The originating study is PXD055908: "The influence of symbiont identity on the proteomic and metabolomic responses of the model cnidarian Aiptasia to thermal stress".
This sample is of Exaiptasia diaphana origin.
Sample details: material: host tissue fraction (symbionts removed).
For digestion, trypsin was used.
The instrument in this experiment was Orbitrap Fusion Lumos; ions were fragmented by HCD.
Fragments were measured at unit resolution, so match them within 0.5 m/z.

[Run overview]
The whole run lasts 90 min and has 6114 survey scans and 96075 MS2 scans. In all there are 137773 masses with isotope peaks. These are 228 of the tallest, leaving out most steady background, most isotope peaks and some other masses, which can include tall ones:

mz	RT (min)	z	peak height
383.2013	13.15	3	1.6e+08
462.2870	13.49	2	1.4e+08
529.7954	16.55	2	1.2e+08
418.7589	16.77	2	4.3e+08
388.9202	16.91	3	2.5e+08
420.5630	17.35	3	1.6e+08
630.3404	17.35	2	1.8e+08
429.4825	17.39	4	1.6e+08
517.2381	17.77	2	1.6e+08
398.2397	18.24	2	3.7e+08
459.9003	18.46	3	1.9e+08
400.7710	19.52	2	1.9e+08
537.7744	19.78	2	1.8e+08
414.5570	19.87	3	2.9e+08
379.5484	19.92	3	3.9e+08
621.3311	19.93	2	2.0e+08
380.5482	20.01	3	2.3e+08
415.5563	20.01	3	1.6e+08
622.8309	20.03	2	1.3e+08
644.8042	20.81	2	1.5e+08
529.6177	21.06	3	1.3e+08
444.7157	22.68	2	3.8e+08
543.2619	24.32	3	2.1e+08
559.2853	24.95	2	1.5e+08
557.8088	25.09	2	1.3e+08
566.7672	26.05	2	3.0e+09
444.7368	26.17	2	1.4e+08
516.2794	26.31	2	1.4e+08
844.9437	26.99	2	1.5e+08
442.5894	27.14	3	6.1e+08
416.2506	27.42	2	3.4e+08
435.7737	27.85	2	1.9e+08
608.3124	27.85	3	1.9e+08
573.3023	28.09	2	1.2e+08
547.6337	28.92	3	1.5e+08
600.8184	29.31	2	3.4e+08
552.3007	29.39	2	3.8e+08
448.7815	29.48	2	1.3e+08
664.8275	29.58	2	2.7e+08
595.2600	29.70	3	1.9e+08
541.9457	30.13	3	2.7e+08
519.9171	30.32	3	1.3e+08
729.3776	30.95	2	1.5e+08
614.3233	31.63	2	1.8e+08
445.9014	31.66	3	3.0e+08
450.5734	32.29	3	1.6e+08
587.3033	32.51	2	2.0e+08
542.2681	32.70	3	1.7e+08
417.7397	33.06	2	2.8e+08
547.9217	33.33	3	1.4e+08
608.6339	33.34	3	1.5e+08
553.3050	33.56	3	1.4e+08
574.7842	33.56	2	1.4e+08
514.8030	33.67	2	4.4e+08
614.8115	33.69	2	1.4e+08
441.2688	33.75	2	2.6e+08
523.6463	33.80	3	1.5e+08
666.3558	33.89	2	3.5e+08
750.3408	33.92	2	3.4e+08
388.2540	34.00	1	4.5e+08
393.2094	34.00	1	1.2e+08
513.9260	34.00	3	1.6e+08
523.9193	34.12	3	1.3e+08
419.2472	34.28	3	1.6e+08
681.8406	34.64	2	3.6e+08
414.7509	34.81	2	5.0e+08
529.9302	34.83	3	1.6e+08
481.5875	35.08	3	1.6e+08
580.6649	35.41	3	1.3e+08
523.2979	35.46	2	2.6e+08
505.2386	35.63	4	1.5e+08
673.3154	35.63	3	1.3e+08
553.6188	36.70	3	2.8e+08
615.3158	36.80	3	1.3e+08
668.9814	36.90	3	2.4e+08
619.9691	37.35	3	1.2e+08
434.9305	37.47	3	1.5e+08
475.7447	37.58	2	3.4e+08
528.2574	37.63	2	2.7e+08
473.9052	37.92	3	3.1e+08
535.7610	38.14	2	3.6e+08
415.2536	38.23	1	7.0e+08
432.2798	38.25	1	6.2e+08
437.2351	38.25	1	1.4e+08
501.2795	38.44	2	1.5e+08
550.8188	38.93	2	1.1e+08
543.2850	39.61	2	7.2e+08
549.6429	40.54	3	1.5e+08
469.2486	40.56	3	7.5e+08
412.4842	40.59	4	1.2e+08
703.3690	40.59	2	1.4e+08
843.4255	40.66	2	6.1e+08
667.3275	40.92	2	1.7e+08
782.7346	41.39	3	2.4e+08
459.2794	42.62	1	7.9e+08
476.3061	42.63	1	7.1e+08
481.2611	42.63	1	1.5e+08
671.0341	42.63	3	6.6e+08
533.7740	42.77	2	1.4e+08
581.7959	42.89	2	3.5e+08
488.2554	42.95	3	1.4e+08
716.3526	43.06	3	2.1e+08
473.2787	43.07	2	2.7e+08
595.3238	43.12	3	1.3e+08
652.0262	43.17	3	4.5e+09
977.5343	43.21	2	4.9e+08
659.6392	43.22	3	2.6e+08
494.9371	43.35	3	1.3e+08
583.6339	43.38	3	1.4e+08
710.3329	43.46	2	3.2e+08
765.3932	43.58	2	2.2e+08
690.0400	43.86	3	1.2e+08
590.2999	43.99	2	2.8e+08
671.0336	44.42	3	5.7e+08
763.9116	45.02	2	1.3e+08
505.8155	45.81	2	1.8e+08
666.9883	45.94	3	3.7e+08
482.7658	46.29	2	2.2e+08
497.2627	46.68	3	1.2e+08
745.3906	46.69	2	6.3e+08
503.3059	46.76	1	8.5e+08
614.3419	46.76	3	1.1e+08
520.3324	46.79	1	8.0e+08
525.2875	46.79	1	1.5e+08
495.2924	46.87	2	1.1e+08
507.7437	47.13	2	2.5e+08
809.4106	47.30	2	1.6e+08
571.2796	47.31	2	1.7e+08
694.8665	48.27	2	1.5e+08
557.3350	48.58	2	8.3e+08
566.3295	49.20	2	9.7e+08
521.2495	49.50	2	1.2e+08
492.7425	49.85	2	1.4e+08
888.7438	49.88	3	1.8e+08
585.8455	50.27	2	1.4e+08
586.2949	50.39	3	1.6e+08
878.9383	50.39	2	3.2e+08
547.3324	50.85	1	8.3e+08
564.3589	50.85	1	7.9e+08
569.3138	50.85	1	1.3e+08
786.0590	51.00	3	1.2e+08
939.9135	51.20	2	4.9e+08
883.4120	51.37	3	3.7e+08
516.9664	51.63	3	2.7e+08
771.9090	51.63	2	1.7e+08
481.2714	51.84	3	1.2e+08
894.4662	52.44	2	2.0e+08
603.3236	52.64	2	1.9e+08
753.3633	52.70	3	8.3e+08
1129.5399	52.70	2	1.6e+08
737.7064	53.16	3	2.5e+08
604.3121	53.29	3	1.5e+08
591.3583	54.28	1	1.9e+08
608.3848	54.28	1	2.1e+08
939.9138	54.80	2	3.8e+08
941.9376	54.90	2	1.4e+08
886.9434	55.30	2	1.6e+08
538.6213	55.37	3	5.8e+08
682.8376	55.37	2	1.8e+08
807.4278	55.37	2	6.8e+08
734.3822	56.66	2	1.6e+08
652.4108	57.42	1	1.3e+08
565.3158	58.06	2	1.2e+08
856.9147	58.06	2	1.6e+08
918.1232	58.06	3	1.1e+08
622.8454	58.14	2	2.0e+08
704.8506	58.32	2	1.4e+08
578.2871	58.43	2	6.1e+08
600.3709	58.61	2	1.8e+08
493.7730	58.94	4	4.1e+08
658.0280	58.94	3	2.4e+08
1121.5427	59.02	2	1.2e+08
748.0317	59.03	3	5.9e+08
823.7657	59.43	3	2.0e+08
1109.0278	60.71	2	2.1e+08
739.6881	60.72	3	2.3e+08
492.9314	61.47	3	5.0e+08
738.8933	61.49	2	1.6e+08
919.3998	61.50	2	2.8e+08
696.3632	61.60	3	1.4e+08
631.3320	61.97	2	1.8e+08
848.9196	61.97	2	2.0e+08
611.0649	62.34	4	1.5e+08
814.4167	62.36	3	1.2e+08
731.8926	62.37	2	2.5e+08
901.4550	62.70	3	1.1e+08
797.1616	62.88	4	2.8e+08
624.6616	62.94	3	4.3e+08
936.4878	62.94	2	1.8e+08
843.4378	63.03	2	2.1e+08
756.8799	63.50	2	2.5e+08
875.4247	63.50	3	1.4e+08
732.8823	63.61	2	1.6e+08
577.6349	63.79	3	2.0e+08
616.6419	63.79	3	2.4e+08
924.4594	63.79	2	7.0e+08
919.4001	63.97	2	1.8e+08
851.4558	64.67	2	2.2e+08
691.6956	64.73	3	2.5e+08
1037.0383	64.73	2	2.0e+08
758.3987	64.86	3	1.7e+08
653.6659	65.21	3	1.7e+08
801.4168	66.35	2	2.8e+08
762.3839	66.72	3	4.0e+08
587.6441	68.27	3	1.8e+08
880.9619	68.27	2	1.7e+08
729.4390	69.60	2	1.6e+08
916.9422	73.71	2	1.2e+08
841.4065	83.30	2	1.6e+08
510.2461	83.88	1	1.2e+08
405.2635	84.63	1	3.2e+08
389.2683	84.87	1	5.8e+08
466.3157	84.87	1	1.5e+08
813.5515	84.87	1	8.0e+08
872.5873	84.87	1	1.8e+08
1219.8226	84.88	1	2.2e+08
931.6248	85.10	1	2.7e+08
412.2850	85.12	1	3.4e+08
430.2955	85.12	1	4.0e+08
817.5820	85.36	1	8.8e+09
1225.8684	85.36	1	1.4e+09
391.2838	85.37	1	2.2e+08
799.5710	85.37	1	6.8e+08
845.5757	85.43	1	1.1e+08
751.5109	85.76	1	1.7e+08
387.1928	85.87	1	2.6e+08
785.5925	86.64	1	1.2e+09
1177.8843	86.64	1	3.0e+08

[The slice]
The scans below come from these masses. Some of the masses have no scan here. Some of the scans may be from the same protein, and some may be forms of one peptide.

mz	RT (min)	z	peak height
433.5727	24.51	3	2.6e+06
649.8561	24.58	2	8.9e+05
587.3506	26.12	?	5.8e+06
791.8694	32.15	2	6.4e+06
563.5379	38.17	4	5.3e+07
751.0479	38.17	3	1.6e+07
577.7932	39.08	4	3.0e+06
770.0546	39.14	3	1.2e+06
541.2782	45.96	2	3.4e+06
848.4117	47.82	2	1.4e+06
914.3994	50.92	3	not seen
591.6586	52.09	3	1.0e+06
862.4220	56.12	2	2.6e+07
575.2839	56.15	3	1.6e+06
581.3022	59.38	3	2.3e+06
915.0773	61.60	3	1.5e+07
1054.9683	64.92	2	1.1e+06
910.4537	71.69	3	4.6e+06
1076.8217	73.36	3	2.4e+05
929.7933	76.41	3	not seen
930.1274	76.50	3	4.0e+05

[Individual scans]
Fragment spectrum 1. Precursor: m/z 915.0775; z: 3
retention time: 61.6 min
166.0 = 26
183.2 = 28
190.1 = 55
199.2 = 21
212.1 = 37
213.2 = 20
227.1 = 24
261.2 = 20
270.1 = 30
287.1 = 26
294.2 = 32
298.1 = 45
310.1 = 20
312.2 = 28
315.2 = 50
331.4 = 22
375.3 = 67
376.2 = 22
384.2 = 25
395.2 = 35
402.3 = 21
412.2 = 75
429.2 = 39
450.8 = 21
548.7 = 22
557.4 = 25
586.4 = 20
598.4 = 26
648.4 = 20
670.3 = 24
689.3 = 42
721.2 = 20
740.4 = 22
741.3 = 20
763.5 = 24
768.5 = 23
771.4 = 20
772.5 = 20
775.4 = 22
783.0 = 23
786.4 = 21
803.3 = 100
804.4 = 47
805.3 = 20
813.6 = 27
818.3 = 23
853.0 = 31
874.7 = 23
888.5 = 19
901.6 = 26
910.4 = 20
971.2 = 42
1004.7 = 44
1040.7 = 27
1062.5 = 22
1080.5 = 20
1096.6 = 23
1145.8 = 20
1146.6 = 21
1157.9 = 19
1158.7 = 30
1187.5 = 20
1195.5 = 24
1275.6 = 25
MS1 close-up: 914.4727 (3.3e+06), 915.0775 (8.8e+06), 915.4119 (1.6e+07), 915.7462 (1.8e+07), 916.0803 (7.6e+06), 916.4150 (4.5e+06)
Leading candidate: [Carbamidomethyl]-C[Carbamidomethyl]PNPYNPITVVDEGHETHGFNAAF, possible, 40%
From: Gelsolin-like domain-containing protein (A0A913WVE2), if the peptide is right
Marked peaks: 166.0 [y1], 190.1 [a1], 287.1 [a2], 315.2 [b2], 429.2 [b3], 689.3 [b5], 786.4 [b6-NH3], 803.3 [b6], 804.4 [b6 isotope], 971.2 [y18++], 1157.9 [y21++], 1187.5 [y11], 1195.5 [b10-H2O]

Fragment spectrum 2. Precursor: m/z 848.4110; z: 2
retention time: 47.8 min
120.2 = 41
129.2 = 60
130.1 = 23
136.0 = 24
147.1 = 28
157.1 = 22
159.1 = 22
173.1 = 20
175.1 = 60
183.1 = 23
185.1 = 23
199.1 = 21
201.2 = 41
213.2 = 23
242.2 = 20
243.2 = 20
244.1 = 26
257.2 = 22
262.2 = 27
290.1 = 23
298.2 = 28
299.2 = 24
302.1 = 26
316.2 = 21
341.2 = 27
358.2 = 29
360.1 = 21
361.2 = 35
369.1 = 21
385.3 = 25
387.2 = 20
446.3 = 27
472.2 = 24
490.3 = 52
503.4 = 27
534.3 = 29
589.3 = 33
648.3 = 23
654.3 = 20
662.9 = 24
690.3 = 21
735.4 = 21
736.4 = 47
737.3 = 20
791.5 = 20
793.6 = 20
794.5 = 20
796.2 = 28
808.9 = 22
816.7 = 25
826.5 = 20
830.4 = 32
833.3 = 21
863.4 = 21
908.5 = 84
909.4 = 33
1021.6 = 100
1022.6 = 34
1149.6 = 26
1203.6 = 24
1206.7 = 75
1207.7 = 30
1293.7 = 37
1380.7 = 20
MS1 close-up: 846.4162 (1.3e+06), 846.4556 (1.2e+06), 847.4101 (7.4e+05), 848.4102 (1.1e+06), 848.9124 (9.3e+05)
Leading candidate: LSDSSGQLD[Carbamidomethyl]FVEVSR, likely, 75%
From: Gelsolin-like domain-containing protein (A0A913WVE2), if the peptide is right
Marked peaks: 120.2 [Imm-F], 157.1 [y1-H2O], 173.1 [a2], 175.1 [y1], 183.1 [b2-H2O], 201.2 [b2], 244.1 [y2-H2O], 262.2 [y2], 298.2 [b3-H2O], 316.2 [b3], 361.2 [y3], 385.3 [b4-H2O], 472.2 [b5-H2O], 490.3 [y4 or b5], 589.3 [y5], 736.4 [y6], 737.3 [y6 isotope], 908.5 [y7], 909.4 [y7 isotope], 1021.6 [y8], 1022.6 [y8 isotope], 1149.6 [y9], 1206.7 [y10], 1207.7 [y10 isotope], 1293.7 [y11], 1380.7 [y12]

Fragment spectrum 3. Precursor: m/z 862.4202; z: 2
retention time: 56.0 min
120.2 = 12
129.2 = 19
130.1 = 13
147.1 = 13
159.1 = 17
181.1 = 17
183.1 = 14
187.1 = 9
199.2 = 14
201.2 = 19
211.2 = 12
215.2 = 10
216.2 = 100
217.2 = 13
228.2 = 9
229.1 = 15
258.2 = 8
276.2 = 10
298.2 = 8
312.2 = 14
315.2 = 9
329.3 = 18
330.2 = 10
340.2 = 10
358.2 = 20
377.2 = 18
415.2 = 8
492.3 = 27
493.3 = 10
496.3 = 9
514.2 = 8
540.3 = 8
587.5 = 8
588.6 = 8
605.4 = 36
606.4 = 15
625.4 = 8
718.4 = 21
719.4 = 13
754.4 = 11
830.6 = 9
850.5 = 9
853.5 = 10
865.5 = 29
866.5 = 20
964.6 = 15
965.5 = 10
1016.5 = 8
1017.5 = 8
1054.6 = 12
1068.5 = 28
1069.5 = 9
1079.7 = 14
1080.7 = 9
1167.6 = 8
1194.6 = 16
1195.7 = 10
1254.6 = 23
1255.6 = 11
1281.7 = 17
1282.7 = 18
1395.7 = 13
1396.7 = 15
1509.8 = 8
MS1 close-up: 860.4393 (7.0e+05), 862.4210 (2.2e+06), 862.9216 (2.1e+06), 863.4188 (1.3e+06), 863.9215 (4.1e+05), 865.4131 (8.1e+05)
Leading candidate: SQLNSDDVFILDTEK, confident, 99%
From: Gelsolin-like domain-containing protein (A0A913WVE2)
Marked peaks: 120.2 [Imm-F], 129.2 [y1-H2O], 147.1 [y1], 199.2 [b2-NH3], 216.2 [b2], 258.2 [y2-H2O], 276.2 [y2], 312.2 [b3-NH3], 329.3 [b3], 377.2 [y3], 415.2 [a4], 492.3 [y4], 493.3 [y4 isotope], 540.3 [y9++], 587.5 [y5-H2O], 605.4 [y5], 606.4 [y5 isotope], 718.4 [y6], 719.4 [y6 isotope], 853.5 [precursor-H2O++], 865.5 [y7], 866.5 [y7 isotope], 964.6 [y8], 965.5 [y8 isotope], 1079.7 [y9], 1080.7 [y9 isotope], 1194.6 [y10], 1195.7 [y10 isotope], 1281.7 [y11], 1395.7 [y12]

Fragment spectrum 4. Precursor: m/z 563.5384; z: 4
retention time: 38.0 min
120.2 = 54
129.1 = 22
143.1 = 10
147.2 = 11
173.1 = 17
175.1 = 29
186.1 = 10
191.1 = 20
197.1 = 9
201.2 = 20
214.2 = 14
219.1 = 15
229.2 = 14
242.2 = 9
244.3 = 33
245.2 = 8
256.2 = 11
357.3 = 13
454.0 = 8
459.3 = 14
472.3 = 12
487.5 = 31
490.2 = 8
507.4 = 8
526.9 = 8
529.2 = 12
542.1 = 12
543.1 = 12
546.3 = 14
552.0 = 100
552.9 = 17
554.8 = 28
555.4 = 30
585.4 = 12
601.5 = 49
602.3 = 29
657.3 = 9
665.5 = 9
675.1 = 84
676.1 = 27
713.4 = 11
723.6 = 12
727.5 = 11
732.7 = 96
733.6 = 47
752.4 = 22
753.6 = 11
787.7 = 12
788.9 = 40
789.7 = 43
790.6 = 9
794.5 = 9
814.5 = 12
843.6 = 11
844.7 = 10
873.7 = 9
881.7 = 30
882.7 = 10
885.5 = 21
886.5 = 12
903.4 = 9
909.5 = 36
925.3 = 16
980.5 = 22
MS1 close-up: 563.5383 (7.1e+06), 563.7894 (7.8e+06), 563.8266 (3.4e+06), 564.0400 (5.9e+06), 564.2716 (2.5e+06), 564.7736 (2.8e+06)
Leading candidate: LSDSSGQLDFVEVSRGDGVKR, confident, 99%
From: Gelsolin-like domain-containing protein (A0A913WVE2)
Marked peaks: 120.2 [Imm-F], 173.1 [a2], 175.1 [y1], 201.2 [b2], 459.3 [y4], 472.3 [b5-H2O], 487.5 [y9++], 490.2 [b5], 529.2 [b6-H2O], 552.0 [y10++], 601.5 [y11++], 657.3 [b7-H2O], 675.1 [y12++ or b7], 732.7 [y13++], 788.9 [y14++], 881.7 [y16++], 903.4 [b9], 925.3 [y17++ or b18++]

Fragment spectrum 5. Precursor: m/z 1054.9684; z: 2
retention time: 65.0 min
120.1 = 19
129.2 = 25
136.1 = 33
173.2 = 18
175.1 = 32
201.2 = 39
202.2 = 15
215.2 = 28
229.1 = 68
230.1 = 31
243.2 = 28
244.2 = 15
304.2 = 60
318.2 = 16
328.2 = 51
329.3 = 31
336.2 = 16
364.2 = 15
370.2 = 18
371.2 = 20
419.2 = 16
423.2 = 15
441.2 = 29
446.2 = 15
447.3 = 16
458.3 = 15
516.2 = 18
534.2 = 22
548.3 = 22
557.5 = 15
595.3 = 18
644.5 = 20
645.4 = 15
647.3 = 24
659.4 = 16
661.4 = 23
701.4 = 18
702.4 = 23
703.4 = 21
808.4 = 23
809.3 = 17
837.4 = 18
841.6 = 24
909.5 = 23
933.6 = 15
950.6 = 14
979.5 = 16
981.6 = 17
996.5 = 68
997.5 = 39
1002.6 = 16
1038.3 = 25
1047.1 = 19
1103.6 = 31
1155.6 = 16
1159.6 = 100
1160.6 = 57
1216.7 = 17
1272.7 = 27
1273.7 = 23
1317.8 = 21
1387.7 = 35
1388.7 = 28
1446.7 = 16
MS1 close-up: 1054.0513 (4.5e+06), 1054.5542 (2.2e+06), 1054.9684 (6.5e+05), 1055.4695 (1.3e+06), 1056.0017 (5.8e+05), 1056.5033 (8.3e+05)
Leading candidate: IEDGSGYDIYSTFIEDER, confident, 99%
From: Uncharacterized protein (A0A913XIE3)
Marked peaks: 120.1 [Imm-F], 136.1 [Imm-Y], 175.1 [y1], 215.2 [a2], 243.2 [b2], 304.2 [y2], 419.2 [y3], 548.3 [y4], 661.4 [y5], 808.4 [y6], 837.4 [b8], 909.5 [y7], 979.5 [y8-NH3], 996.5 [y8], 997.5 [y8 isotope], 1159.6 [y9], 1160.6 [y9 isotope], 1272.7 [y10], 1273.7 [y10 isotope], 1387.7 [y11], 1388.7 [y11 isotope]

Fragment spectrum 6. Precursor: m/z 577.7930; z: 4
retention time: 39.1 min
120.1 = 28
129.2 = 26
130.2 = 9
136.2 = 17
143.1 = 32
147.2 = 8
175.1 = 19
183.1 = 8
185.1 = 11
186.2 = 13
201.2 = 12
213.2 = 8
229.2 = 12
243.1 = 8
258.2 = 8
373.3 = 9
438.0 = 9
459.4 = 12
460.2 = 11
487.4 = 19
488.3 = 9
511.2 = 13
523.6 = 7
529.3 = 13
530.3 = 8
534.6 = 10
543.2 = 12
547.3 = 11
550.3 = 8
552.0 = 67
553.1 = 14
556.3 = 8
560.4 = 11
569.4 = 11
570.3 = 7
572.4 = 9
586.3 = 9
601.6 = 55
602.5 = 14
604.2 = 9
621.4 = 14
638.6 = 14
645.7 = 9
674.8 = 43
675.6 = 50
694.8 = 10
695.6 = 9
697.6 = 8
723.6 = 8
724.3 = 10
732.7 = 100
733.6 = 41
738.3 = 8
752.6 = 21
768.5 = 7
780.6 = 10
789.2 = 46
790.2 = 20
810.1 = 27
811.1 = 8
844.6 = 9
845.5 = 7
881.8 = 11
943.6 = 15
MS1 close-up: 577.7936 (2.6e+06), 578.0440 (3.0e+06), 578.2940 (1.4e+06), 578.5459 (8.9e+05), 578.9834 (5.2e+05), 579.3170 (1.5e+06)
Leading candidate: [Carbamidomethyl]-LSDSSGQLDFVEVSRGDGVKR, possible, 45% or LSD[Carbamidomethyl]SSGQLDFVEVSRGDGVKR, unlikely, 20%
Same sequence; the site is what is uncertain.
From: Gelsolin-like domain-containing protein (A0A913WVE2), if the peptide is right
Marked peaks under the best match: 120.1 [Imm-F], 143.1 [a1], 175.1 [y1], 258.2 [b2], 373.3 [b3], 438.0 [y8++], 459.4 [y4], 487.4 [y9++], 529.3 [b5-H2O], 547.3 [b5], 552.0 [y10++], 556.3 [y5-H2O], 586.3 [b6-H2O], 601.6 [y11++], 604.2 [b6], 674.8 [y12++], 723.6 [y13-H2O++], 732.7 [y13++], 789.2 [y14++], 881.8 [y16++]

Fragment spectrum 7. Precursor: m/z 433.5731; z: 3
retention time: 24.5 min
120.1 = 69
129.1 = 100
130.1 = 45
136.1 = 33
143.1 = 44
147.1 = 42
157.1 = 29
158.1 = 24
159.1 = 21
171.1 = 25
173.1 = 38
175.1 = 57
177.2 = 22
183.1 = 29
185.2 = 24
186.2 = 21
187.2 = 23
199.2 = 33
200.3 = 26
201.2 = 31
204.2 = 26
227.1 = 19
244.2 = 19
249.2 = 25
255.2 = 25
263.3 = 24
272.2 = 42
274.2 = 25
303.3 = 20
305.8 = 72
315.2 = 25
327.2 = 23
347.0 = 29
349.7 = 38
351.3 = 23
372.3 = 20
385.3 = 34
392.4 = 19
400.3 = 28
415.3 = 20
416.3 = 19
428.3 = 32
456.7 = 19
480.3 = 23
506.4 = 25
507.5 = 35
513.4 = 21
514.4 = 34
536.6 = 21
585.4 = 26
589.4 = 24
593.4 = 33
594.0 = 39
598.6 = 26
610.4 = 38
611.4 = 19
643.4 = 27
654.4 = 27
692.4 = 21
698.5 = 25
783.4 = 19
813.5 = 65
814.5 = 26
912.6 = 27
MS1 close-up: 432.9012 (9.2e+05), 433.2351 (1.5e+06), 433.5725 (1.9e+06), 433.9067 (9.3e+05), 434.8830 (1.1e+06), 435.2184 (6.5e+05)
Leading candidate: LGDTVDIRGPAGK, confident, 99%
From: NADH-cytochrome b5 reductase (A0A913WWM7)
Marked peaks: 129.1 [y1-H2O], 143.1 [a2], 147.1 [y1], 171.1 [b2], 204.2 [y2], 272.2 [y8+++], 349.7 [y7++], 372.3 [y4], 456.7 [y9++], 507.5 [y10++], 585.4 [y6], 593.4 [y12++], 698.5 [y7], 813.5 [y8], 814.5 [y8 isotope], 912.6 [y9]

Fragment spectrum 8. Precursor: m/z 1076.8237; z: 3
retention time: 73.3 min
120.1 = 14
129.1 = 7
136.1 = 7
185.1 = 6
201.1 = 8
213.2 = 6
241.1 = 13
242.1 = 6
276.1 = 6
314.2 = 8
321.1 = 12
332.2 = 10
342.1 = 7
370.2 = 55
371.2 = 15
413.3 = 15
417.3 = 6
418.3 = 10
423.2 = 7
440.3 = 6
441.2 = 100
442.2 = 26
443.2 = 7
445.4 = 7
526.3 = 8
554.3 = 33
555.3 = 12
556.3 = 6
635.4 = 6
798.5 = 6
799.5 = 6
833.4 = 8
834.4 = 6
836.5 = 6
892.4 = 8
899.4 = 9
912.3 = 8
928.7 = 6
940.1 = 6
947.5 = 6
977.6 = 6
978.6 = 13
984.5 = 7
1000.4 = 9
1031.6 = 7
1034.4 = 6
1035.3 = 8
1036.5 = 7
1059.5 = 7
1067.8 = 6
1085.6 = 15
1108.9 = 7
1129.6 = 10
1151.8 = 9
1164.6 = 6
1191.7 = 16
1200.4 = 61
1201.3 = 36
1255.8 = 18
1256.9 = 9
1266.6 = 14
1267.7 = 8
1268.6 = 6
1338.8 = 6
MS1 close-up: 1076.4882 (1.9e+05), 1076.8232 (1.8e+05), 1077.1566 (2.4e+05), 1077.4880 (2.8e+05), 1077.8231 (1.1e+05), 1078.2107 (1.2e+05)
Leading candidate: unidentified

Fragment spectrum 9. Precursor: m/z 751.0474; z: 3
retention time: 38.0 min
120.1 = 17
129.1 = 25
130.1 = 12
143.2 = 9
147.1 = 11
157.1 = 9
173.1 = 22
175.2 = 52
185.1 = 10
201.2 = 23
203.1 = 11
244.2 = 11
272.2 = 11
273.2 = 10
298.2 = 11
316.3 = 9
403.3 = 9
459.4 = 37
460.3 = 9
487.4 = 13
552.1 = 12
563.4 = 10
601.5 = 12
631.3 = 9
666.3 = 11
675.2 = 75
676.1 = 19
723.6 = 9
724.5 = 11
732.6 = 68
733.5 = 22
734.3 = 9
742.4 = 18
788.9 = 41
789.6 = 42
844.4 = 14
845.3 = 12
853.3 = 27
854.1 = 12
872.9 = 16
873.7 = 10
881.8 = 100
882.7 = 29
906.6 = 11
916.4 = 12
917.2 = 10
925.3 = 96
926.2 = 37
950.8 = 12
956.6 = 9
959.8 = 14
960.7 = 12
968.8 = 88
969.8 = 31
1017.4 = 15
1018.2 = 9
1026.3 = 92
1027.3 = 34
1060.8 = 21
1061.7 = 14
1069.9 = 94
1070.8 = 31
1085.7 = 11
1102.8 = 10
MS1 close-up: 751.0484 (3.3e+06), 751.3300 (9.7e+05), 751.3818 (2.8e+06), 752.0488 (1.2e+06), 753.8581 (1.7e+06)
The same neutral mass as scan 4, at another charge and at about the same time. Recurring here: scan 4's y1, y4, y9++, y10++, y11++, y13++, y14++ and y16++.
Leading candidate: LSDSSGQLDFVEVSRGDGVKR, confident, 99%
From: Gelsolin-like domain-containing protein (A0A913WVE2)
Marked peaks: 120.1 [Imm-F], 157.1 [y1-H2O], 173.1 [a2], 175.2 [y1], 201.2 [b2], 298.2 [b3-H2O], 316.3 [b3], 403.3 [b4], 459.4 [y4], 460.3 [y4 isotope], 487.4 [y9++], 552.1 [y10++], 601.5 [y11++], 631.3 [y6], 675.2 [y12++ or b7], 732.6 [y13++], 788.9 [y14++], 853.3 [y15++], 881.8 [y16++], 925.3 [y17++], 956.6 [y9-NH3], 968.8 [y18++], 1026.3 [y19++], 1069.9 [y20++], 1102.8 [y10]

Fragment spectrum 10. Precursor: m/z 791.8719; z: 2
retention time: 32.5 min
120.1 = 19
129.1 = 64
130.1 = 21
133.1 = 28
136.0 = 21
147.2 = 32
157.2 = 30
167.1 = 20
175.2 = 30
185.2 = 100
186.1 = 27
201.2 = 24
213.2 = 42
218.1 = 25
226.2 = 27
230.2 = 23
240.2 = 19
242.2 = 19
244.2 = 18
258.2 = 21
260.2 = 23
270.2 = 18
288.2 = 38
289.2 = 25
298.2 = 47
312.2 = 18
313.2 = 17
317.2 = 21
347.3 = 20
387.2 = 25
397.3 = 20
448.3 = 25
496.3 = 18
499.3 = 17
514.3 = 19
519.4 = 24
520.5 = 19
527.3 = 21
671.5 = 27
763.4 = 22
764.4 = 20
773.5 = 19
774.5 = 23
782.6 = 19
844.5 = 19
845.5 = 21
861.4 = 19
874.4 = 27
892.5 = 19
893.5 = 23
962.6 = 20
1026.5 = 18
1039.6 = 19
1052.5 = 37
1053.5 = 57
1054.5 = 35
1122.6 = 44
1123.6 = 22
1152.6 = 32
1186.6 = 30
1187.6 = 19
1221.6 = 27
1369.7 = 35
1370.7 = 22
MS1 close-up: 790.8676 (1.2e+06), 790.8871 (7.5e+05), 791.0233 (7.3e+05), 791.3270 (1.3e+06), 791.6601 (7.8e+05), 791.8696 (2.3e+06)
Leading candidate: SPIVC[Carbamidomethyl]TSC[Carbamidomethyl]GM[Oxidation]SIVR, likely, 70%
From: Uncharacterized protein (A0A913XIE3), if the peptide is right
Marked peaks: 157.2 [a2 or y1-H2O], 167.1 [b2-H2O], 175.2 [y1], 185.2 [b2], 270.2 [a3], 298.2 [b3], 387.2 [y3], 397.3 [b4], 962.6 [b9], 1026.5 [y9], 1186.6 [y10], 1187.6 [y10 isotope]

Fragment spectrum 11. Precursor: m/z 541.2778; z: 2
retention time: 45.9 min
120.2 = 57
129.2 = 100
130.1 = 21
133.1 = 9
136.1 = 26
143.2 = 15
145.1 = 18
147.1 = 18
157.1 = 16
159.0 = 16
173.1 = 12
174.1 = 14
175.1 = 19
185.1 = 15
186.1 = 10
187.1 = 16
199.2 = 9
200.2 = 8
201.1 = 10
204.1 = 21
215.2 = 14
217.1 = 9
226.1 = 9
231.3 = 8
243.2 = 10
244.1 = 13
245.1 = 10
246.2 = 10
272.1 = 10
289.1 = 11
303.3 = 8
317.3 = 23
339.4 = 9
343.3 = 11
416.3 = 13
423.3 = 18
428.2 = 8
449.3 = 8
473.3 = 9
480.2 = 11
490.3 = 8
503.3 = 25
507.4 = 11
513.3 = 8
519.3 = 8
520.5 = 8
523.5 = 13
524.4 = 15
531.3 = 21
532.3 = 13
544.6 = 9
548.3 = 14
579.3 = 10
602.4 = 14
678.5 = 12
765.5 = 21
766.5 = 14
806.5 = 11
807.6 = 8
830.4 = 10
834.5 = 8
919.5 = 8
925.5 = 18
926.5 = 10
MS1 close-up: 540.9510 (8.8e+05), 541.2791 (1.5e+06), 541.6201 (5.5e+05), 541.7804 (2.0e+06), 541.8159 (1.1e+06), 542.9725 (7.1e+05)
Leading candidate: [Carbamidomethyl]-VC[Carbamidomethyl]YVWLGK, probable, 90%
From: Gelsolin-like domain-containing protein (A0A913WVE2)
Marked peaks: 129.2 [a1], 136.1 [Imm-Y], 147.1 [y1], 157.1 [b1], 159.0 [Imm-W], 187.1 [y2-NH3], 204.1 [y2], 289.1 [a2], 317.3 [y3], 480.2 [b3], 503.3 [y4], 579.3 [b4], 602.4 [y5], 765.5 [y6], 766.5 [y6 isotope], 925.5 [y7], 926.5 [y7 isotope]

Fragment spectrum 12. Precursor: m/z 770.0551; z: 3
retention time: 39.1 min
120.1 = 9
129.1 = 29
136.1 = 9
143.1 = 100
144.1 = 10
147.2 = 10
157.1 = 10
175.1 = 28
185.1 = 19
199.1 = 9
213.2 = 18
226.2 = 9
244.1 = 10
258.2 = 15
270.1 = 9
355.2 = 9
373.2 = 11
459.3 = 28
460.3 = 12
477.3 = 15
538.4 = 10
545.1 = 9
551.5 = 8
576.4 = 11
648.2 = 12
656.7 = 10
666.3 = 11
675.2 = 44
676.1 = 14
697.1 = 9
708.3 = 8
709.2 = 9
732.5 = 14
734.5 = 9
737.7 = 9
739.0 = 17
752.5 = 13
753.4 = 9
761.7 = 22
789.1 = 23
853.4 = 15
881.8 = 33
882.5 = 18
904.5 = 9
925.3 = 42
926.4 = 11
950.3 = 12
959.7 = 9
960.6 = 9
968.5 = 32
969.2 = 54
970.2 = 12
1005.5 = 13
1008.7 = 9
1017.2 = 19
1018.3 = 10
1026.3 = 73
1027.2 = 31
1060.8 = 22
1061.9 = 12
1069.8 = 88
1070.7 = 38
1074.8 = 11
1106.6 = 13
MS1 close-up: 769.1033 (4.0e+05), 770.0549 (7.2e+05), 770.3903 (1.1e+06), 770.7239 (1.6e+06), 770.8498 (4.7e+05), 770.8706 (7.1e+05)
Relative to scan 4, this peptide measures about 57.02 Da heavier. The peaks in common include that scan's y1, y4, y13++, y14++ and y16++. Shifted by that mass: that scan's b2 to 258.2.
Leading candidate: [Carbamidomethyl]-LSDSSGQLDFVEVSRGDGVKR, likely, 80%
From: Gelsolin-like domain-containing protein (A0A913WVE2), if the peptide is right
Marked peaks: 120.1 [Imm-F], 143.1 [a1], 157.1 [y1-H2O], 175.1 [y1], 258.2 [b2], 355.2 [b3-H2O], 373.2 [b3], 459.3 [y4], 675.2 [y12++], 732.5 [y13++], 752.5 [b14-H2O++], 761.7 [b14++], 789.1 [y14++], 853.4 [y15++], 881.8 [y16++], 925.3 [y17++ or b17++], 968.5 [y18++], 1026.3 [y19++], 1069.8 [y20++]

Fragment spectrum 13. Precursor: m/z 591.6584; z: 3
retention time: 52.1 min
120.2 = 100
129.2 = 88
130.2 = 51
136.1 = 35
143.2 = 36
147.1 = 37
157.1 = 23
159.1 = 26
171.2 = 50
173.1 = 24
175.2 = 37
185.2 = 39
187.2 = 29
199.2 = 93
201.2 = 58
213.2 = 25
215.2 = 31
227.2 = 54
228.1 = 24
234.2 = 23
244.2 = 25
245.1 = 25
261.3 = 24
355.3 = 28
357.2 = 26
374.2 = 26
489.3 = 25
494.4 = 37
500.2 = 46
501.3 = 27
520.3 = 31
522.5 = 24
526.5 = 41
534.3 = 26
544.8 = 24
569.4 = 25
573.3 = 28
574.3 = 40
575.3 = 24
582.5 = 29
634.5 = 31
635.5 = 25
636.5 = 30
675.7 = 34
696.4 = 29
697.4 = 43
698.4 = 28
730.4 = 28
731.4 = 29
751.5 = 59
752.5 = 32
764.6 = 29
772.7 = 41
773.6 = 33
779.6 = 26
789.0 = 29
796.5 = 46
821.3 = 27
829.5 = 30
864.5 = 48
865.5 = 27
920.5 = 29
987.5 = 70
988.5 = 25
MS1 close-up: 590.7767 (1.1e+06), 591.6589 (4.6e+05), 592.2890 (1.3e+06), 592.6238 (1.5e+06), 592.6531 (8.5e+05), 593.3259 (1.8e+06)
Leading candidate: DLKPENVLLTSTDSIK, confident, 99%
From: Protein kinase domain-containing protein (A0A913WPQ1)
Marked peaks: 129.2 [y1-H2O], 147.1 [y1], 201.2 [a2], 357.2 [b3], 489.3 [y9++], 697.4 [b6], 751.5 [y7], 752.5 [y7 isotope], 796.5 [b7], 829.5 [y15++], 864.5 [y8], 865.5 [y8 isotope]

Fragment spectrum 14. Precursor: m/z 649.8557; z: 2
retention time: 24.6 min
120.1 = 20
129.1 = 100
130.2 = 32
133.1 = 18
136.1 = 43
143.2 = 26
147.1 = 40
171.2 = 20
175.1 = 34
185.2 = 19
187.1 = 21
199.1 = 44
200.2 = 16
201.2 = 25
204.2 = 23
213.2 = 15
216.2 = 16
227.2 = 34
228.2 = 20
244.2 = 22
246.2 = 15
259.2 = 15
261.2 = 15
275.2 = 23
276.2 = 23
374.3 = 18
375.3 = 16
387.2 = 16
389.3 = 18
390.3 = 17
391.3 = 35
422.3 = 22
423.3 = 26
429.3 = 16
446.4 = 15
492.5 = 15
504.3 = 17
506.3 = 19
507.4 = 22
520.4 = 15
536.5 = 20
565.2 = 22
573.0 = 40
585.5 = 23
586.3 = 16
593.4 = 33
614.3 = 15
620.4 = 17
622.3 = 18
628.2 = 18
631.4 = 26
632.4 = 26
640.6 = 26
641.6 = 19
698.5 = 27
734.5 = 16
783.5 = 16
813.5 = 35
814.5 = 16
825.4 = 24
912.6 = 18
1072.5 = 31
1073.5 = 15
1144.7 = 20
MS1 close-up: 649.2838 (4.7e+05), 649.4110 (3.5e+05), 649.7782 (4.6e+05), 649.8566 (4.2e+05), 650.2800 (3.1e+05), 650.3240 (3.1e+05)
The same neutral mass as scan 7, at another charge and at about the same time. The peaks in common include scan 7's y1, y2, y6, y7, y8, y9, y10++ and y12++.
Leading candidate: LGDTVDIRGPAGK, confident, 99%
From: NADH-cytochrome b5 reductase (A0A913WWM7)
Marked peaks: 129.1 [y1-H2O], 143.2 [a2], 147.1 [y1], 171.2 [b2], 204.2 [y2], 275.2 [y3], 387.2 [b4], 429.3 [y5], 507.4 [y10++], 585.5 [y6], 593.4 [y12++], 698.5 [y7], 813.5 [y8], 814.5 [y8 isotope], 912.6 [y9]

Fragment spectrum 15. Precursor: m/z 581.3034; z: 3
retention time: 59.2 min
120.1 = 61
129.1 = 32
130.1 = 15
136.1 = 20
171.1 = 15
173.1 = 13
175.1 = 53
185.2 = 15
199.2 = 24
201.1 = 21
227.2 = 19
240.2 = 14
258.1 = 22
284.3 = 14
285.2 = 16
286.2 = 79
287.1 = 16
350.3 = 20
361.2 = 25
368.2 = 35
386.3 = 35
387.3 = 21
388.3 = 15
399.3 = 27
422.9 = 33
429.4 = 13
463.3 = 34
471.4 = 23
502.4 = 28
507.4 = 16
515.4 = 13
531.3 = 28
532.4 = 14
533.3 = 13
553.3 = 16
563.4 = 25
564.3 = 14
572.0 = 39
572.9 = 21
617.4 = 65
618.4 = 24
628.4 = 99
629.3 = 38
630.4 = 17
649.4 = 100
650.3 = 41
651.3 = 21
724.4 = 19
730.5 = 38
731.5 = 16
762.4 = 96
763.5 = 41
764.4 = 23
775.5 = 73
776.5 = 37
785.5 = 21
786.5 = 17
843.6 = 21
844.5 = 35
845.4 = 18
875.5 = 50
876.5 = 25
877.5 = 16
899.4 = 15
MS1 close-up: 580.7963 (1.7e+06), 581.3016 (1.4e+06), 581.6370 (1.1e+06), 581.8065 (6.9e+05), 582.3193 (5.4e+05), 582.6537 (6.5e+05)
Leading candidate: EKPENATELIDDLVR, confident, 99%
From: Radial spokehead-like protein (A0A913X7F9)
Marked peaks: 175.1 [y1], 240.2 [b2-H2O], 258.1 [b2], 502.4 [y4], 563.4 [b10++], 617.4 [y5], 618.4 [y5 isotope], 730.5 [y6], 731.5 [y6 isotope], 843.6 [y7], 899.4 [b8]

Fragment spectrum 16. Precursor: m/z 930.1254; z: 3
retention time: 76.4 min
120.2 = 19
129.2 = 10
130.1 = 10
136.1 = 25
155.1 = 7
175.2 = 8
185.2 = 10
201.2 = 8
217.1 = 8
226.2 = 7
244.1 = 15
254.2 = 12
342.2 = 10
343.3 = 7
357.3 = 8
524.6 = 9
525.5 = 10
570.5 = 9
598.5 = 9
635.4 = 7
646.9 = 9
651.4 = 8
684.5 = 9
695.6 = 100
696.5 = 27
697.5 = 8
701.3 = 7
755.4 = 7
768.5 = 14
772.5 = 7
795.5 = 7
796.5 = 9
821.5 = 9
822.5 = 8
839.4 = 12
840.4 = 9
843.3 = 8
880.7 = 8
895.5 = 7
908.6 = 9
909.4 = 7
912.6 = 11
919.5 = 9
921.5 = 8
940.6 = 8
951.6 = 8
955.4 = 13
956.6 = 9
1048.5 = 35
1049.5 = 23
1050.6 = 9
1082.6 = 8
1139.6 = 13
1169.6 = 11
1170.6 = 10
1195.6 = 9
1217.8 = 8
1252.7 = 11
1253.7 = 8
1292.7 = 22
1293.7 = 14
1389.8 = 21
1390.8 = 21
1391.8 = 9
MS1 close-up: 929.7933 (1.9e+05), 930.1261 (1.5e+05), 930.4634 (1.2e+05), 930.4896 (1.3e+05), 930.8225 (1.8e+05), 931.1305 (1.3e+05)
Leading candidate: FFTGSLDAPVISYPPFPGNEAEYLR via the M+1 peak, probable, 90%
From: Radial spokehead-like protein (A0A913X7F9)
Marked peaks: 120.2 [Imm-F], 136.1 [Imm-Y], 175.2 [y1], 226.2 [y3++], 598.5 [y10++], 635.4 [b6-H2O], 646.9 [y11++], 651.4 [y5], 695.6 [y12++], 768.5 [b7], 821.5 [b8-H2O], 839.4 [b8], 951.6 [y8], 1048.5 [y9], 1049.5 [y9 isotope], 1195.6 [y10], 1292.7 [y11], 1293.7 [y11 isotope], 1389.8 [y12], 1390.8 [y12 isotope]

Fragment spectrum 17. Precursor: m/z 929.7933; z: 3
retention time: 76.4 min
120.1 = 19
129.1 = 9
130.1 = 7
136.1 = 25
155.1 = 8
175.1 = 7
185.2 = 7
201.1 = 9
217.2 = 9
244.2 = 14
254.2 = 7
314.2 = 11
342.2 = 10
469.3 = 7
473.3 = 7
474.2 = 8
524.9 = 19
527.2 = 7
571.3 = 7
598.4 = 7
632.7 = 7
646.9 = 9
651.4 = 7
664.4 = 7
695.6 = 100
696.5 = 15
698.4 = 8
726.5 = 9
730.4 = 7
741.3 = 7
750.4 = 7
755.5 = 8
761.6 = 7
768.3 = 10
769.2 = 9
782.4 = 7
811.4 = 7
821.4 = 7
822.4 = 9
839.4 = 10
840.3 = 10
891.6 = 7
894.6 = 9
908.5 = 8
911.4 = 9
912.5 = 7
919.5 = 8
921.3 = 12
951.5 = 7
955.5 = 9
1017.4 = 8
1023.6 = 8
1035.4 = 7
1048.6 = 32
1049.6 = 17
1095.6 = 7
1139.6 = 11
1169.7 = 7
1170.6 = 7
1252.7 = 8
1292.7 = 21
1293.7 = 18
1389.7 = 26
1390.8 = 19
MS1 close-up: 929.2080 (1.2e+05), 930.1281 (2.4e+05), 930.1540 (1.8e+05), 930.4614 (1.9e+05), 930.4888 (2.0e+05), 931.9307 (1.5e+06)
Leading candidate: FFTGSLDAPVISYPPFPGNEAEYLR, probable, 90%
From: Radial spokehead-like protein (A0A913X7F9)
Marked peaks: 120.1 [Imm-F], 136.1 [Imm-Y], 175.1 [y1], 524.9 [y9++], 598.4 [y10++], 646.9 [y11++], 651.4 [y5], 695.6 [y12++], 750.4 [b7-H2O], 768.3 [b7], 821.4 [b8-H2O], 822.4 [b8-NH3], 839.4 [b8], 894.6 [y7], 908.5 [a9], 951.5 [y8], 1017.4 [b10-H2O], 1035.4 [b10], 1048.6 [y9], 1049.6 [y9 isotope], 1095.6 [b21-H2O++], 1292.7 [y11], 1293.7 [y11 isotope], 1389.7 [y12], 1390.8 [y12 isotope]

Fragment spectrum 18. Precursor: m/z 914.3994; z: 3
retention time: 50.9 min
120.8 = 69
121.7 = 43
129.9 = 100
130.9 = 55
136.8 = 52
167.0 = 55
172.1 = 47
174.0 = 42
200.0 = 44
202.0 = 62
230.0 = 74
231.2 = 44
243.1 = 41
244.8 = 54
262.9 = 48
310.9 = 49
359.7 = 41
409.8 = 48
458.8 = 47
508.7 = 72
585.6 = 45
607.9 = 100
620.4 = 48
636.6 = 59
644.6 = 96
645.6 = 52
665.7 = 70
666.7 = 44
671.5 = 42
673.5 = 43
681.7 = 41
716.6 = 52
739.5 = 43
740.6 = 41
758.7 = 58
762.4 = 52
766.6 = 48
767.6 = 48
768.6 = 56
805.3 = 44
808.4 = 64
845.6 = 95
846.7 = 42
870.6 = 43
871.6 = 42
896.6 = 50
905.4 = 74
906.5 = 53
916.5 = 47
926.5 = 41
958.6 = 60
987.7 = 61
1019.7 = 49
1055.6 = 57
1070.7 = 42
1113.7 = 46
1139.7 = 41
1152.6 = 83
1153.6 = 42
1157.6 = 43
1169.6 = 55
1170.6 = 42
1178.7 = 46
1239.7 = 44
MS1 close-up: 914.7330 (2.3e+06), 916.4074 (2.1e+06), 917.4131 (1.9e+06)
Leading candidate: VTDSLLHC[Carbamidomethyl]ENC[Carbamidomethyl]FITNEGDKC[Carbamidomethyl]TEV, probable, 90%
From: Uncharacterized protein (A0A913XIE3)
Marked peaks: 665.7 [b11++], 766.6 [b7], 808.4 [y7], 926.5 [b8], 1055.6 [b9], 1113.7 [y18++], 1152.6 [y10], 1153.6 [y10 isotope], 1169.6 [b10], 1170.6 [b10 isotope]

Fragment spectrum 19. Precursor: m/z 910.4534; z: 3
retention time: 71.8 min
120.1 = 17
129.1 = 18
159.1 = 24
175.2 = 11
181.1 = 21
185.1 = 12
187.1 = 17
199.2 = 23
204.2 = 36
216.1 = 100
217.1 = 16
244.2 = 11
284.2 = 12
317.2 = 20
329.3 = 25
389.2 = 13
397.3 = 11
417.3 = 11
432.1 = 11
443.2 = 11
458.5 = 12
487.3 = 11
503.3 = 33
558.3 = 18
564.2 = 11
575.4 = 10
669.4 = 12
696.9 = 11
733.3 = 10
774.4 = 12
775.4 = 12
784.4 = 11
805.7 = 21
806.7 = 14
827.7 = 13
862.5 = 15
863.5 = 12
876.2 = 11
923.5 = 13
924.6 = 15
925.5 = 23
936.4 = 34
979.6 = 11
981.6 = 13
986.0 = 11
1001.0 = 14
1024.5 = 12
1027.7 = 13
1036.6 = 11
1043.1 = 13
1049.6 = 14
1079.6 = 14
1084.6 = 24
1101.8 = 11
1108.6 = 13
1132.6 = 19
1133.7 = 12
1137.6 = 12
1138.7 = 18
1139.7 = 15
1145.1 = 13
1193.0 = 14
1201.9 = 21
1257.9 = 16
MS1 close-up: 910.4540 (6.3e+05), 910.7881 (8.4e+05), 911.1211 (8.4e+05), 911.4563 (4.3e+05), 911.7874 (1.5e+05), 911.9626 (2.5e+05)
Against scan 3, this peptide measures about 1005.51 Da heavier. Recurring here: that scan's b2 and b3. Moved by the same mass, divided by the ion's charge: scan 3's y9++ to 1043.1 (y17++ here).
Leading candidate: SQLNSDDVFILDTEKVC[Carbamidomethyl]YVWLGK, confident, 99%
From: Gelsolin-like domain-containing protein (A0A913WVE2)
Marked peaks: 120.1 [Imm-F], 129.1 [y1-H2O], 159.1 [Imm-W], 187.1 [y2-NH3], 204.2 [y2], 216.1 [b2], 317.2 [y3], 329.3 [b3], 443.2 [b4], 503.3 [y4], 862.5 [y14++], 925.5 [y7], 936.4 [y15++], 1024.5 [y8], 1043.1 [y17++], 1257.9 [y21++]

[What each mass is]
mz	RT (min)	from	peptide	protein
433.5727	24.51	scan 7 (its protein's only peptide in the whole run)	LGDTVDIRGPAGK	NADH-cytochrome b5 reductase (A0A913WWM7) (rests on one peptide)
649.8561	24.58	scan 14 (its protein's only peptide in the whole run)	LGDTVDIRGPAGK	NADH-cytochrome b5 reductase (A0A913WWM7) (rests on one peptide)
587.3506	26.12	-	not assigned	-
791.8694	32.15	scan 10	SPIVC[Carbamidomethyl]TSC[Carbamidomethyl]GM[Oxidation]SIVR (uncertain)	Uncharacterized protein (A0A913XIE3), if the peptide is right
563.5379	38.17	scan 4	LSDSSGQLDFVEVSRGDGVKR	Gelsolin-like domain-containing protein (A0A913WVE2)
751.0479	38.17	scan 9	LSDSSGQLDFVEVSRGDGVKR	Gelsolin-like domain-containing protein (A0A913WVE2)
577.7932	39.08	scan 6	[Carbamidomethyl]-LSDSSGQLDFVEVSRGDGVKR (only a guess)	Gelsolin-like domain-containing protein (A0A913WVE2), if the peptide is right
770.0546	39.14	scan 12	[Carbamidomethyl]-LSDSSGQLDFVEVSRGDGVKR (uncertain)	Gelsolin-like domain-containing protein (A0A913WVE2), if the peptide is right
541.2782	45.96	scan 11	[Carbamidomethyl]-VC[Carbamidomethyl]YVWLGK	Gelsolin-like domain-containing protein (A0A913WVE2)
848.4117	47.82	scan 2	LSDSSGQLD[Carbamidomethyl]FVEVSR (uncertain)	Gelsolin-like domain-containing protein (A0A913WVE2), if the peptide is right
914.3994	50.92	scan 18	VTDSLLHC[Carbamidomethyl]ENC[Carbamidomethyl]FITNEGDKC[Carbamidomethyl]TEV	Uncharacterized protein (A0A913XIE3)
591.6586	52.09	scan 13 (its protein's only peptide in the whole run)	DLKPENVLLTSTDSIK	Protein kinase domain-containing protein (A0A913WPQ1) (rests on one peptide)
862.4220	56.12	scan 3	SQLNSDDVFILDTEK	Gelsolin-like domain-containing protein (A0A913WVE2)
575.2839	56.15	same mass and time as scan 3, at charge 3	SQLNSDDVFILDTEK	Gelsolin-like domain-containing protein (A0A913WVE2)
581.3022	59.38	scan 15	EKPENATELIDDLVR	Radial spokehead-like protein (A0A913X7F9)
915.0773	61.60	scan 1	[Carbamidomethyl]-C[Carbamidomethyl]PNPYNPITVVDEGHETHGFNAAF (only a guess)	Gelsolin-like domain-containing protein (A0A913WVE2), if the peptide is right
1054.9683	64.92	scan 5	IEDGSGYDIYSTFIEDER	Uncharacterized protein (A0A913XIE3)
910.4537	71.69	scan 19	SQLNSDDVFILDTEKVC[Carbamidomethyl]YVWLGK	Gelsolin-like domain-containing protein (A0A913WVE2)
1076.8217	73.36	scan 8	not assigned	-
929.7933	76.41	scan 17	FFTGSLDAPVISYPPFPGNEAEYLR	Radial spokehead-like protein (A0A913X7F9)
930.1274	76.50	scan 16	FFTGSLDAPVISYPPFPGNEAEYLR via the M+1 peak	Radial spokehead-like protein (A0A913X7F9)

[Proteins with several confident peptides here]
- Scans 3, 4, 9, 11 and 19: 4 peptides of Gelsolin-like domain-containing protein (A0A913WVE2). These scans cover residues 56-99 of its 145 residues. Scans 1, 2, 6 and 12 may belong here too.
- Scans 5 and 18: 2 peptides of Uncharacterized protein (A0A913XIE3). These scans cover residues 2104-2121 and 2173-2195 of its 2195 residues. Scan 10 may belong here too.
- Scans 15, 16 and 17: 2 peptides of Radial spokehead-like protein (A0A913X7F9). These scans cover residues 49-63 and 282-306 of its 537 residues.